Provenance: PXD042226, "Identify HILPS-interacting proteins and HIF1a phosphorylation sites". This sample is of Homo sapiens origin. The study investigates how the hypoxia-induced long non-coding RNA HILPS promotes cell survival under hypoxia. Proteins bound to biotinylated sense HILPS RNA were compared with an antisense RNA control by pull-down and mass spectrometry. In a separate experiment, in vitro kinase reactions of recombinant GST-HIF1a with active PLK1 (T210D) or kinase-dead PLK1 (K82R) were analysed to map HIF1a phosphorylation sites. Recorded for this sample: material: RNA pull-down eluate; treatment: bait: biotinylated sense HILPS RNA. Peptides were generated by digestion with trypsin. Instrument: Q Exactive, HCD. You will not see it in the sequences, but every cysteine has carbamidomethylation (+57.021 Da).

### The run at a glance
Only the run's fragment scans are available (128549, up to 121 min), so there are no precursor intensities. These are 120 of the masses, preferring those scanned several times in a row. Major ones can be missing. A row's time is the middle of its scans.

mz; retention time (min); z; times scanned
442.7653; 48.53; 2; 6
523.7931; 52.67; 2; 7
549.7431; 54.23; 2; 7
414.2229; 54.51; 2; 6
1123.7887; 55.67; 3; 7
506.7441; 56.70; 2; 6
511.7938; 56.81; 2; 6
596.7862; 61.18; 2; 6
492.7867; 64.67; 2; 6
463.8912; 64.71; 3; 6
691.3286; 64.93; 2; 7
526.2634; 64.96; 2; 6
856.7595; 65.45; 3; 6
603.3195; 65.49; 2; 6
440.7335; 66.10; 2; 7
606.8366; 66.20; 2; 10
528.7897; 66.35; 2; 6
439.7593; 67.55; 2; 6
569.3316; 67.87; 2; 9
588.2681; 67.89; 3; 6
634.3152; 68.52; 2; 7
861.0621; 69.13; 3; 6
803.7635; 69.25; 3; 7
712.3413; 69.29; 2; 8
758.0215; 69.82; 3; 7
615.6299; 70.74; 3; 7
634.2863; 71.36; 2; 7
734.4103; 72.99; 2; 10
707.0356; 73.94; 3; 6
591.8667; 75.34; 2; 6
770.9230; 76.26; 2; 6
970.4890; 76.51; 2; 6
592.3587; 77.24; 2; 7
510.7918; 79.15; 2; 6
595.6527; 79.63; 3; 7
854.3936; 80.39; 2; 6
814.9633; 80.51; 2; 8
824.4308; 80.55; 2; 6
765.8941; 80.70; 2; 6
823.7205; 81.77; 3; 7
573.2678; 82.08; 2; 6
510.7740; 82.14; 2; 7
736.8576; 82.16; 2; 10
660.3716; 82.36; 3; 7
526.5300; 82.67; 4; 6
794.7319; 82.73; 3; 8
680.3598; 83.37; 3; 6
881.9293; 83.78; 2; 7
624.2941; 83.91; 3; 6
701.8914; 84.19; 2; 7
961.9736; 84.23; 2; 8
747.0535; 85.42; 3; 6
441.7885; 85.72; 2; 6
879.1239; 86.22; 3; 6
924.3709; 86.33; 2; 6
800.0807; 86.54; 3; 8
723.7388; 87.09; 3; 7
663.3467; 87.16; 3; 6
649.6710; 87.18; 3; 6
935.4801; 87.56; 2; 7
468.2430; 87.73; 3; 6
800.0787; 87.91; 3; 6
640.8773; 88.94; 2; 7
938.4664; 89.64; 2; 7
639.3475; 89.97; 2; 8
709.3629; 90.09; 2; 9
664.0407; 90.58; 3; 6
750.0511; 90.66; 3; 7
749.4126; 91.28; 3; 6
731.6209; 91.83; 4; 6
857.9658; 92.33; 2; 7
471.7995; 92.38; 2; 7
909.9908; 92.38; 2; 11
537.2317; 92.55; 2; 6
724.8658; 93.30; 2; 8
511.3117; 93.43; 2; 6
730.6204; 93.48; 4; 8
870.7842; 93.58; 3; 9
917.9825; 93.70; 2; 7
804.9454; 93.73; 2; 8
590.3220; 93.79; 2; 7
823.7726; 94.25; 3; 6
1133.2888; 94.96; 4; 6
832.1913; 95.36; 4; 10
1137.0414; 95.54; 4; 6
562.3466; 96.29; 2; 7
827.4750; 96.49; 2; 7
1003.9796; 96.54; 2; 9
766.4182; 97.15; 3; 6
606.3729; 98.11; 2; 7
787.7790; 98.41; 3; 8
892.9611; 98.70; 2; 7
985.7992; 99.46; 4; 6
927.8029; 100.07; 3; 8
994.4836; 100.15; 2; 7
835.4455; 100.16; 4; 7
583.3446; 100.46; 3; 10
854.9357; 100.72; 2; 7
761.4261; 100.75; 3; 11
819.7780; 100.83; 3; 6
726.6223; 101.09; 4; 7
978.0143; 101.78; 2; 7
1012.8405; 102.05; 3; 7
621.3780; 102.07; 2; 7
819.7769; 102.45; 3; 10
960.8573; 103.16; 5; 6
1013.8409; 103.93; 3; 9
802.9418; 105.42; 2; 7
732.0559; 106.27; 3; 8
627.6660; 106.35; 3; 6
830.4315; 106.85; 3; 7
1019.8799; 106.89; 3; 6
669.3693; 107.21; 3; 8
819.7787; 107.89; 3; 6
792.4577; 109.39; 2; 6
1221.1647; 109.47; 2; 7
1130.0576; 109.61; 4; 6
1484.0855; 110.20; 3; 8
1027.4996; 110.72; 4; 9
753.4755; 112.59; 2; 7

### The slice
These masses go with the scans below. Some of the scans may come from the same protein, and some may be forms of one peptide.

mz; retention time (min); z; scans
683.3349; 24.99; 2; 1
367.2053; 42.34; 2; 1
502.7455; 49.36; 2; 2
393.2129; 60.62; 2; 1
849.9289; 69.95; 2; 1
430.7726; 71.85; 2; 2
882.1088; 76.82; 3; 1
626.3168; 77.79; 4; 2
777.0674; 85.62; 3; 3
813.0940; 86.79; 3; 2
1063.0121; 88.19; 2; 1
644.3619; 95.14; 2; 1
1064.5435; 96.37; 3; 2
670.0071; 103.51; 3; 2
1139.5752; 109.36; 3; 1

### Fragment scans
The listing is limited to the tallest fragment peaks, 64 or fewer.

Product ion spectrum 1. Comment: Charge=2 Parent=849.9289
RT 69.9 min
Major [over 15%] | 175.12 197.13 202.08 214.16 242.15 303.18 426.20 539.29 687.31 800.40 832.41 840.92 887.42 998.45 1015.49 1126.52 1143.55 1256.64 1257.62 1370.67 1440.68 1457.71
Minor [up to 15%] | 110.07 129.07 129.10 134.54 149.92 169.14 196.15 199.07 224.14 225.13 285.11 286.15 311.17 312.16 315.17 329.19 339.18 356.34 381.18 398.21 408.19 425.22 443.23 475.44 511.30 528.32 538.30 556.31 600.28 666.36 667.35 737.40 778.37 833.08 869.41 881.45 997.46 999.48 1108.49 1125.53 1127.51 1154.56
Call: QISNLQQSISD[-18.0106]AEQR
Confidence in the match: likely, 65%
Not ruled out: QISNLQQSISDAE[-18.0106]QR (unlikely, 20%)
Protein: Keratin, type II cytoskeletal 1 (KRT1, P04264) (or a close relative), a common contaminant
Ion assignments under the best match:
| m/z | ion |
|---|---|
| 887.42 | y8 |
| 1143.55 | y10 |
| 1015.49 | y9 |
| 1457.71 | y13 |
| 687.31 | y6 |
| 214.16 | a2 |
| 840.92 | precursor-H2O++ |
| 539.29 | b5-NH3 |
| 800.40 | y7 |
| 426.20 | b4-NH3 |
| 1256.64 | y11 |
| 242.15 | b2 |
| 1126.52 | y10-NH3 |
| 1370.67 | y12 |
| 998.45 | y9-NH3 |
| 175.12 | y1 |
| 303.18 | y2 |
| 202.08 | internal SN |
| 1440.68 | y13-NH3 |
| 443.23 | b4 |
| 315.17 | internal ISN |
| 556.31 | b5 |
| 600.28 | y5 |
| 312.16 | b3-NH3 |
| 425.22 | b4-H2O |
| 329.19 | b3 |
| 1125.53 | y10-H2O |
| 538.30 | b5-H2O |
| 881.45 | b8-H2O |
| 666.36 | b6-H2O |
| 667.35 | b6-NH3 |
| 311.17 | b3-H2O |
| 528.32 | a5 |
| 997.46 | y9-H2O |
| 224.14 | b2-H2O |
| 869.41 | y8-H2O |
| 225.13 | b2-NH3 |
| 286.15 | y2-NH3 |

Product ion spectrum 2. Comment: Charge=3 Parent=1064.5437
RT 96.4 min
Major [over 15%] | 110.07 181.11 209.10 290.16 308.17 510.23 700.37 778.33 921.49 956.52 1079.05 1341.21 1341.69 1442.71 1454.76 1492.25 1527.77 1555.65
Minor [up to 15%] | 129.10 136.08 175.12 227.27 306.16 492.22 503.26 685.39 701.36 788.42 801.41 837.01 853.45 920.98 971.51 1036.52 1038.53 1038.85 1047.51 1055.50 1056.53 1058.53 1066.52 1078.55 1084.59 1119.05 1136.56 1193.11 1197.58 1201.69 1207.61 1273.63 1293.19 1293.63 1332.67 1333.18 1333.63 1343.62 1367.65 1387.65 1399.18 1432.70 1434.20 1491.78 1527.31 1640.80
Call: HAVSDPSILDSLDLN[+0.9840]EDEREVLINNINR
Confidence in the match: possible, 60%
Not ruled out: HAVSDPSILDSLDLNEDEREVLINNIN[+0.9840]R (unlikely, 10%)
Protein: Eukaryotic translation initiation factor 2 subunit 1 (EIF2S1, P05198), if the peptide is right
Ion assignments under the best match:
| m/z | ion |
|---|---|
| 1341.69 | y23++ |
| 209.10 | b2 |
| 1442.71 | y25++ |
| 1492.25 | y26++ |
| 510.23 | b5 |
| 110.07 | H immonium |
| 1079.05 | y18++ |
| 921.49 | y15++ |
| 290.16 | b3-H2O |
| 308.17 | b3 |
| 1527.77 | y27++ |
| 181.11 | a2 |
| 1058.53 | precursor-H2O+++ |
| 1333.18 | y23-NH3++ |
| 175.12 | y1 |
| 1136.56 | y19++ |
| 685.39 | y11++ |
| 1193.11 | y20++ |
| 1434.20 | y25-NH3++ |
| 492.22 | b5-H2O |

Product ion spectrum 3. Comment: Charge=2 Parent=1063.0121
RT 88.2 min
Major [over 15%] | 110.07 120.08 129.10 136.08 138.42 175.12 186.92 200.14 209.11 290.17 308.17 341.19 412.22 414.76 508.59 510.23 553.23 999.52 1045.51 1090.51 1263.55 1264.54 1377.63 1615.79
Call: HAVSDPSILDSLDLNEDER
Confidence in the match: probable, 90%
Protein: Eukaryotic translation initiation factor 2 subunit 1 (EIF2S1, P05198)
Ion assignments:
| m/z | ion |
|---|---|
| 209.11 | b2 |
| 510.23 | b5 |
| 1615.79 | y14 |
| 110.07 | H immonium |
| 1090.51 | y9 |
| 175.12 | y1 |
| 290.17 | b3-H2O |
| 308.17 | b3 |

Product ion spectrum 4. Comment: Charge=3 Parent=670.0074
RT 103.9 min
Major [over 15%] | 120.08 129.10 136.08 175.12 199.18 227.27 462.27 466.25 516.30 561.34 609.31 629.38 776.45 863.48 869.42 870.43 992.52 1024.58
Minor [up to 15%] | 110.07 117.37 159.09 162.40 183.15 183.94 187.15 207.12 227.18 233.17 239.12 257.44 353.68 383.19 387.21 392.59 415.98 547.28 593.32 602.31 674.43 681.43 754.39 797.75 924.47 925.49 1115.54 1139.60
Call: THNLE[+14.0157]PYFESFINNLR
Confidence in the match: probable, 90%
Protein: Keratin, type II cytoskeletal 1 (KRT1, P04264) (or a close relative), a common contaminant
Ion assignments:
| m/z | ion |
|---|---|
| 120.08 | F immonium |
| 863.48 | y7 |
| 609.31 | b5 |
| 629.38 | y5 |
| 516.30 | y4 |
| 992.52 | y8 |
| 175.12 | y1 |
| 136.08 | Y immonium |
| 776.45 | y6 |
| 870.43 | b7 isotope |
| 869.42 | b7 |
| 466.25 | b4 |
| 239.12 | b2 |
| 110.07 | H immonium |
| 353.68 | b6++ |
| 1139.60 | y9 |

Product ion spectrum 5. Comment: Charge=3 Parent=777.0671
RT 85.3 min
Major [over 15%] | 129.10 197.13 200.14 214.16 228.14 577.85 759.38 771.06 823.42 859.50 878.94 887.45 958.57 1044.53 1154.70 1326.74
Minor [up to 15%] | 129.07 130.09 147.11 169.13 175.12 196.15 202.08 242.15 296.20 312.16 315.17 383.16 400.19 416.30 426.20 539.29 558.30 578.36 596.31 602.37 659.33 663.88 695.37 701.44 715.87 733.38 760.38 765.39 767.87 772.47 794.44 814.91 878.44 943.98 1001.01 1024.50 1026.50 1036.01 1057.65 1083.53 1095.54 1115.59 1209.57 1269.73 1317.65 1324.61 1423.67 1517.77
Call: QISNLQQSISDAEQRGENALK
Confidence in the match: confident, 99%
Protein: Keratin, type II cytoskeletal 1 (KRT1, P04264) (or a close relative), a common contaminant
Ion assignments:
| m/z | ion |
|---|---|
| 214.16 | a2 |
| 771.06 | precursor-H2O+++ |
| 759.38 | y14++ |
| 878.94 | y16-NH3++ |
| 129.10 | y1-H2O |
| 887.45 | y16++ |
| 823.42 | y15++ |
| 539.29 | b5-NH3 |
| 147.11 | y1 |
| 659.33 | y12++ |
| 814.91 | y15-NH3++ |
| 426.20 | b4-NH3 |
| 1317.65 | y12 |
| 558.30 | y10++ |
| 943.98 | y17++ |
| 242.15 | b2 |
| 878.44 | b16++ |
| 1517.77 | y14 |
| 1115.59 | y10 |
| 315.17 | internal ISN |
| 1026.50 | b19-H2O++ |
| 715.87 | y13++ |
| 1001.01 | y18++ |
| 1036.01 | y19-NH3++ |
| 130.09 | y1-NH3 |
| 1083.53 | b20-NH3++ |
| 312.16 | b3-NH3 |

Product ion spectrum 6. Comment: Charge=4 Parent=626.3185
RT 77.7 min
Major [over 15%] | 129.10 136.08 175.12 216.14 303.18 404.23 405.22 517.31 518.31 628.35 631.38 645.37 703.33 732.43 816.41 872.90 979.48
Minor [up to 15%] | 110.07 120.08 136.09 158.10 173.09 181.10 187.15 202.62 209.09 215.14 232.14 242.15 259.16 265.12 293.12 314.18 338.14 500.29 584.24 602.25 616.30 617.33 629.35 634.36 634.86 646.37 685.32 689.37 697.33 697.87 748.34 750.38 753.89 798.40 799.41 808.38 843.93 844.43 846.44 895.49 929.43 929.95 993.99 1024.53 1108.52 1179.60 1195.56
Call: SKAEAESLYQ[+0.9840]SKYEELQITAGR
Confidence in the match: confident, 98%
Protein: Keratin, type II cytoskeletal 1 (KRT1, P04264) (or a close relative), a common contaminant
Ion assignments:
| m/z | ion |
|---|---|
| 404.23 | y4 |
| 517.31 | y5 |
| 136.08 | Y immonium |
| 645.37 | y6 |
| 816.41 | b8 |
| 872.90 | b15++ |
| 703.33 | b7 |
| 303.18 | y3 |
| 979.48 | b9 |
| 628.35 | y6-NH3 |
| 216.14 | b2 |
| 175.12 | y1 |
| 314.18 | y6-H2O++ |
| 293.12 | internal YQ[+0.9840] |
| 1108.52 | b10 |
| 232.14 | y2 |
| 844.43 | y14++ isotope |
| 616.30 | b6 |
| 929.43 | b16++ |
| 808.38 | b14++ |
| 265.12 | internal YQ[+0.9840]-CO |
| 685.32 | b7-H2O |
| 1195.56 | b11 |
| 215.14 | internal IT |
| 202.62 | y4++ |
| 843.93 | y14++ |
| 697.87 | y12++ |
| 1179.60 | y10 |
| 798.40 | b8-H2O |
| 259.16 | y5++ |
| 242.15 | internal LQ |
| 753.89 | y13-NH3++ |
| 500.29 | y5-NH3 |
| 158.10 | y1-NH3 |
| 173.09 | internal TA |
| 187.15 | internal IT-CO |

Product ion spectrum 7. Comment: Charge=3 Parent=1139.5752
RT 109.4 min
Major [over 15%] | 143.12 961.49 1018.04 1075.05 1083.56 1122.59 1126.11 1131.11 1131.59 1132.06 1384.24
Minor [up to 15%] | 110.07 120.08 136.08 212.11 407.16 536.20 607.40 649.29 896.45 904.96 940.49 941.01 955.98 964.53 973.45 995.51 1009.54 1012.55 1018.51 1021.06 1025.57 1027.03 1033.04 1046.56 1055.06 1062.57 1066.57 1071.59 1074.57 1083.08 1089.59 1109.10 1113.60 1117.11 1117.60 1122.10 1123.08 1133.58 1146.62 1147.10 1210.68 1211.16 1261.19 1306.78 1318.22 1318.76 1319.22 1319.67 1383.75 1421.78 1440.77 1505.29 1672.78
Call: DYQELMN[+0.9840]TKLALDLEIATYRTLLEGEESR picked at isotope +1
Confidence in the match: possible, 60%
Protein: Keratin, type II cytoskeletal 1 (KRT1, P04264) (or a close relative), a common contaminant, if the peptide is right
Ion assignments:
| m/z | ion |
|---|---|
| 1384.24 | y24++ |
| 1133.58 | precursor-NH3+++ |
| 1146.62 | y20++ |
| 536.20 | b4 |
| 1505.29 | y26++ |
| 1210.68 | y21++ |
| 940.49 | y16++ |
| 649.29 | b5 |
| 136.08 | Y immonium |
| 1261.19 | y22++ |
| 1440.77 | y25++ |
| 407.16 | b3 |

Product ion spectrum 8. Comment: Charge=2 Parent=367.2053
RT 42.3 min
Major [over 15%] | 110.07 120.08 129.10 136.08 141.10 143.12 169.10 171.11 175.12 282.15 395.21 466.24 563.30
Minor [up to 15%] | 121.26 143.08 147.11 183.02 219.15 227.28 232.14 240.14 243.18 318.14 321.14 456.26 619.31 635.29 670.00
Call: AVPAYGR
Confidence in the match: confident, 99%
Protein: Ribosome biogenesis protein BOP1 (BOP1, Q14137)
Ion assignments:
| m/z | ion |
|---|---|
| 282.15 | y5++ |
| 563.30 | y5 |
| 466.24 | y4 |
| 143.12 | a2 |
| 395.21 | y3 |
| 141.10 | internal PA-CO |
| 175.12 | y1 |
| 169.10 | internal PA |
| 136.08 | Y immonium |
| 171.11 | b2 |
| 232.14 | y2 |

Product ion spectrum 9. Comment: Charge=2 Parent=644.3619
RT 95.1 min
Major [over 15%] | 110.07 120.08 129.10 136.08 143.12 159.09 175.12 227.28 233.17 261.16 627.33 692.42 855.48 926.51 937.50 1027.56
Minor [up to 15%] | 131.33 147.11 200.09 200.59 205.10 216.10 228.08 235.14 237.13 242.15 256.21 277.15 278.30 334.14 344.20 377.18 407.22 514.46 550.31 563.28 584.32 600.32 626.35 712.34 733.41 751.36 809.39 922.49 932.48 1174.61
Call: LFTAYLQLYR
Confidence in the match: probable, 95%
Protein: DNA-directed RNA polymerase I subunit RPA1 (POLR1A, O95602)
Ion assignments:
| m/z | ion |
|---|---|
| 120.08 | F immonium |
| 136.08 | Y immonium |
| 1027.56 | y8 |
| 233.17 | a2 |
| 926.51 | y7 |
| 175.12 | y1 |
| 855.48 | y6 |
| 692.42 | y5 |
| 261.16 | b2 |
| 242.15 | internal LQ |
| 1174.61 | y9 |
| 277.15 | internal YL |
| 344.20 | b3-H2O |

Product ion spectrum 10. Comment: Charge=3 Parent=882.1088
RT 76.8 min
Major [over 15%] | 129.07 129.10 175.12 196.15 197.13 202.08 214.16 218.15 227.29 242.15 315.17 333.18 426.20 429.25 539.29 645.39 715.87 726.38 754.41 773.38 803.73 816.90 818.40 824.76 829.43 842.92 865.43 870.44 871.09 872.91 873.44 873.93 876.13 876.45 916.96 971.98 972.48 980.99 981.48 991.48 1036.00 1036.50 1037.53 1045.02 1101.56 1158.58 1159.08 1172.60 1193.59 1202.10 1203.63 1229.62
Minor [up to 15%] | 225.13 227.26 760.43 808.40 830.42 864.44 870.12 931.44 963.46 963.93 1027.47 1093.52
Relative to scan 5, the neutral mass is about 315.13 Da heavier. Recurring here: that scan's b2. Moved by the same mass, divided by the ion's charge: scan 5's b16++ to 1036.00 (b19++ here), y10++ to 715.87 (y13++ here), y12++ to 816.90 (y15++ here), y13++ to 873.44 (y16++ here), y14++ to 916.96 (y17++ here).
Call: QISNLQQSISDAEQRGEN[+0.9840]ALKDAK
Confidence in the match: probable, 95%
Not ruled out: QISNLQQSISDAEQ[+0.9840]RGENALKDAK (unlikely, 5%)
Protein: Keratin, type II cytoskeletal 1 (KRT1, P04264) (or a close relative), a common contaminant
Ion assignments under the best match:
| m/z | ion |
|---|---|
| 876.45 | precursor-NH3+++ |
| 214.16 | a2 |
| 1202.10 | y22++ |
| 876.13 | precursor-H2O+++ |
| 916.96 | y17++ |
| 816.90 | y15++ |
| 645.39 | y6 |
| 972.48 | y18-NH3++ |
| 980.99 | y18++ |
| 1036.50 | y19-NH3++ |
| 873.44 | y16++ |
| 129.10 | y1-H2O |
| 539.29 | b5-NH3 |
| 1045.02 | y19++ |
| 426.20 | b4-NH3 |
| 1159.08 | y21++ isotope |
| 1193.59 | y22-NH3++ |
| 715.87 | y13++ |
| 242.15 | b2 |
| 1101.56 | y20++ |
| 1036.00 | b19++ |
| 773.38 | y14++ |
| 202.08 | internal SN |
| 333.18 | y3 |
| 218.15 | y2 |
| 991.48 | b18-H2O++ |
| 315.17 | y3-H2O |
| 1158.58 | y21++ |
| 971.98 | y18-H2O++ |
| 864.44 | y16-H2O++ |
| 225.13 | b2-NH3 |
| 1027.47 | b19-NH3++ |
| 760.43 | y7 |

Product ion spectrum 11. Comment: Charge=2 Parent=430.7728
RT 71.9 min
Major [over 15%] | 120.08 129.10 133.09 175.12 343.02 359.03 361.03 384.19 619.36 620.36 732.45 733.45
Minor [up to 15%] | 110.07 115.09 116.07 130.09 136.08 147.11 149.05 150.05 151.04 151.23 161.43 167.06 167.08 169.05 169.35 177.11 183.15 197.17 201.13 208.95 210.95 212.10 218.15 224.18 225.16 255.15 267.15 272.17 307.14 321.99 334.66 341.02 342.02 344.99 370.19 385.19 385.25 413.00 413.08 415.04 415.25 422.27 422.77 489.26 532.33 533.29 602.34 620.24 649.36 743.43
Call: KLSFLPR
Confidence in the match: confident, 99%
Protein: Ribosome biogenesis protein BOP1 (BOP1, Q14137)
Ion assignments:
| m/z | ion |
|---|---|
| 619.36 | y5 |
| 120.08 | F immonium |
| 732.45 | y6 |
| 175.12 | y1 |
| 255.15 | y2-NH3 |
| 532.33 | y4 |
| 224.18 | b2-H2O |
| 385.25 | y3 |
| 272.17 | y2 |
| 602.34 | y5-NH3 |
| 225.16 | b2-NH3 |

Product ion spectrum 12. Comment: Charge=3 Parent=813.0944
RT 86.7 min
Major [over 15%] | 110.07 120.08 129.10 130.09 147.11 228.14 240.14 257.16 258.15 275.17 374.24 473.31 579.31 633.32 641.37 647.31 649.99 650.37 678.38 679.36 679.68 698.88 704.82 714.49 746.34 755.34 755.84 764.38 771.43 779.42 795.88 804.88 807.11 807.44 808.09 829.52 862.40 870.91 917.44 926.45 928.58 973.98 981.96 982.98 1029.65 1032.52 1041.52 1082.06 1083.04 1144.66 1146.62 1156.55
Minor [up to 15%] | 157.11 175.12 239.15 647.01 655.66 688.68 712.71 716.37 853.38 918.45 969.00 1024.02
Call: RGFAFVTFDDHDTVDKIVVQK
Confidence in the match: confident, 99%
Protein: Heterogeneous nuclear ribonucleoprotein A3 (HNRNPA3, P51991)
Ion assignments:
| m/z | ion |
|---|---|
| 1156.55 | b10 |
| 862.40 | b15++ |
| 704.82 | b12++ |
| 110.07 | H immonium |
| 926.45 | b16++ |
| 1041.52 | b9 |
| 1032.52 | b18++ |
| 374.24 | y3 |
| 147.11 | y1 |
| 258.15 | y2-NH3 |
| 129.10 | y1-H2O |
| 257.16 | y2-H2O |
| 982.98 | b17++ |
| 1082.06 | b19++ |
| 275.17 | y2 |
| 973.98 | b17-H2O++ |
| 755.84 | b13++ isotope |
| 1144.66 | y10 |
| 755.34 | b13++ |
| 804.88 | b14++ |
| 678.38 | b6 |
| 120.08 | F immonium |
| 829.52 | y7 |
| 641.37 | y11++ |
| 473.31 | y4 |
| 746.34 | b13-H2O++ |
| 1029.65 | y9 |
| 714.49 | y6 |
| 917.44 | b16-H2O++ |
| 795.88 | b14-H2O++ |
| 779.42 | b7 |
| 647.31 | b11++ |
| 228.14 | internal VQ |
| 698.88 | y12++ |
| 130.09 | y1-NH3 |
| 579.31 | b5 |
| 928.58 | y8 |
| 853.38 | b15-H2O++ |

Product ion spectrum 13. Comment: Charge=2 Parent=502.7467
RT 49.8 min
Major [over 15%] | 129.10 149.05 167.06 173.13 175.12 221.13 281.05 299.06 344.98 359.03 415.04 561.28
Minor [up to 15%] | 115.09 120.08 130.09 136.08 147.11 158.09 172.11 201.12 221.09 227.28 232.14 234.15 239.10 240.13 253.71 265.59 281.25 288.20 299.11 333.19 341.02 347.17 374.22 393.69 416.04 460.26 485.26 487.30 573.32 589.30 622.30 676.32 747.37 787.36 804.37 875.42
Call: TVQDPMTGR
Confidence in the match: confident, 99%
Protein: Ribosome biogenesis protein BOP1 (BOP1, Q14137)
Ion assignments:
| m/z | ion |
|---|---|
| 561.28 | y5 |
| 173.13 | a2 |
| 175.12 | y1 |
| 804.37 | y7 |
| 232.14 | y2 |
| 676.32 | y6 |
| 201.12 | b2 |
| 158.09 | y1-NH3 |
| 787.36 | y7-NH3 |
| 333.19 | y3 |
| 393.69 | y7-H2O++ |

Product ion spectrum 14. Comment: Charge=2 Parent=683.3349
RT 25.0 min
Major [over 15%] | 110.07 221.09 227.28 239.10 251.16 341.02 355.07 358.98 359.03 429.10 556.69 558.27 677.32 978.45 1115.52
Call: HLHSVDHNHNR
Confidence in the match: probable, 85%
Protein: A-kinase anchor protein 8 (AKAP8, O43823)
Ion assignments:
| m/z | ion |
|---|---|
| 677.32 | y5 |
| 1115.52 | y9 |
| 558.27 | y9++ |
| 978.45 | y8 |
| 110.07 | H immonium |

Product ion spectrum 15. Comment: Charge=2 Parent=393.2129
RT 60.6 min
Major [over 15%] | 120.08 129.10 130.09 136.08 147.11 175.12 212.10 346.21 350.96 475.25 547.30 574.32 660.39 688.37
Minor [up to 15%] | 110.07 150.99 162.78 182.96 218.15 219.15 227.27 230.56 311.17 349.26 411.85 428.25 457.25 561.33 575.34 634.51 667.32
Call: PNVEGAAK
Confidence in the match: confident, 99%
Protein: Guanine nucleotide-binding protein-like 3 (GNL3, Q9BVP2)
Ion assignments:
| m/z | ion |
|---|---|
| 129.10 | y1-H2O |
| 688.37 | y7 |
| 147.11 | y1 |
| 212.10 | b2 |
| 130.09 | y1-NH3 |
| 574.32 | y6 |
| 346.21 | y4 |
| 475.25 | y5 |
| 218.15 | y2 |
| 311.17 | b3 |
| 457.25 | y5-H2O |

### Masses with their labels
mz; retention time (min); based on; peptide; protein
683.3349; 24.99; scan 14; HLHSVDHNHNR; AKAP8
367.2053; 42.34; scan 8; AVPAYGR; BOP1
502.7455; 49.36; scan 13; TVQDPMTGR; BOP1
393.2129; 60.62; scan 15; PNVEGAAK; GNL3
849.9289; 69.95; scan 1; QISNLQQSISD[-18.0106]AEQR (site uncertain); KRT1 (or a close relative), a contaminant
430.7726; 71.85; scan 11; KLSFLPR; BOP1
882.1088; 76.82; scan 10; QISNLQQSISDAEQRGEN[+0.9840]ALKDAK (site uncertain); KRT1 (or a close relative), a contaminant
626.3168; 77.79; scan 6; SKAEAESLYQ[+0.9840]SKYEELQITAGR; KRT1 (or a close relative), a contaminant
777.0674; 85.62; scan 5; QISNLQQSISDAEQRGENALK; KRT1 (or a close relative), a contaminant
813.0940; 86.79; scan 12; RGFAFVTFDDHDTVDKIVVQK; HNRNPA3
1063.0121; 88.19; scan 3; HAVSDPSILDSLDLNEDER; EIF2S1
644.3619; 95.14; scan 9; LFTAYLQLYR; POLR1A
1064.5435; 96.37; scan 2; HAVSDPSILDSLDLN[+0.9840]EDEREVLINNINR (uncertain); EIF2S1, if the peptide is right
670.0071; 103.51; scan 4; THNLE[+14.0157]PYFESFINNLR; KRT1 (or a close relative), a contaminant
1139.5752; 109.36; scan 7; DYQELMN[+0.9840]TKLALDLEIATYRTLLEGEESR picked at isotope +1 (uncertain); KRT1 (or a close relative), a contaminant, if the peptide is right

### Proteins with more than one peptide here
- Scans 1, 4, 5, 6 and 10: 5 peptides of Keratin, type II cytoskeletal 1 (KRT1, P04264), a common contaminant. These scans cover residues 224-239, 365-386 and 418-441 of its 644 residues. Scan 7 may belong here too.
- Scans 8, 11 and 13: 3 peptides of Ribosome biogenesis protein BOP1 (BOP1, Q14137). These scans cover residues 184-192, 339-345 and 352-358 of its 746 residues.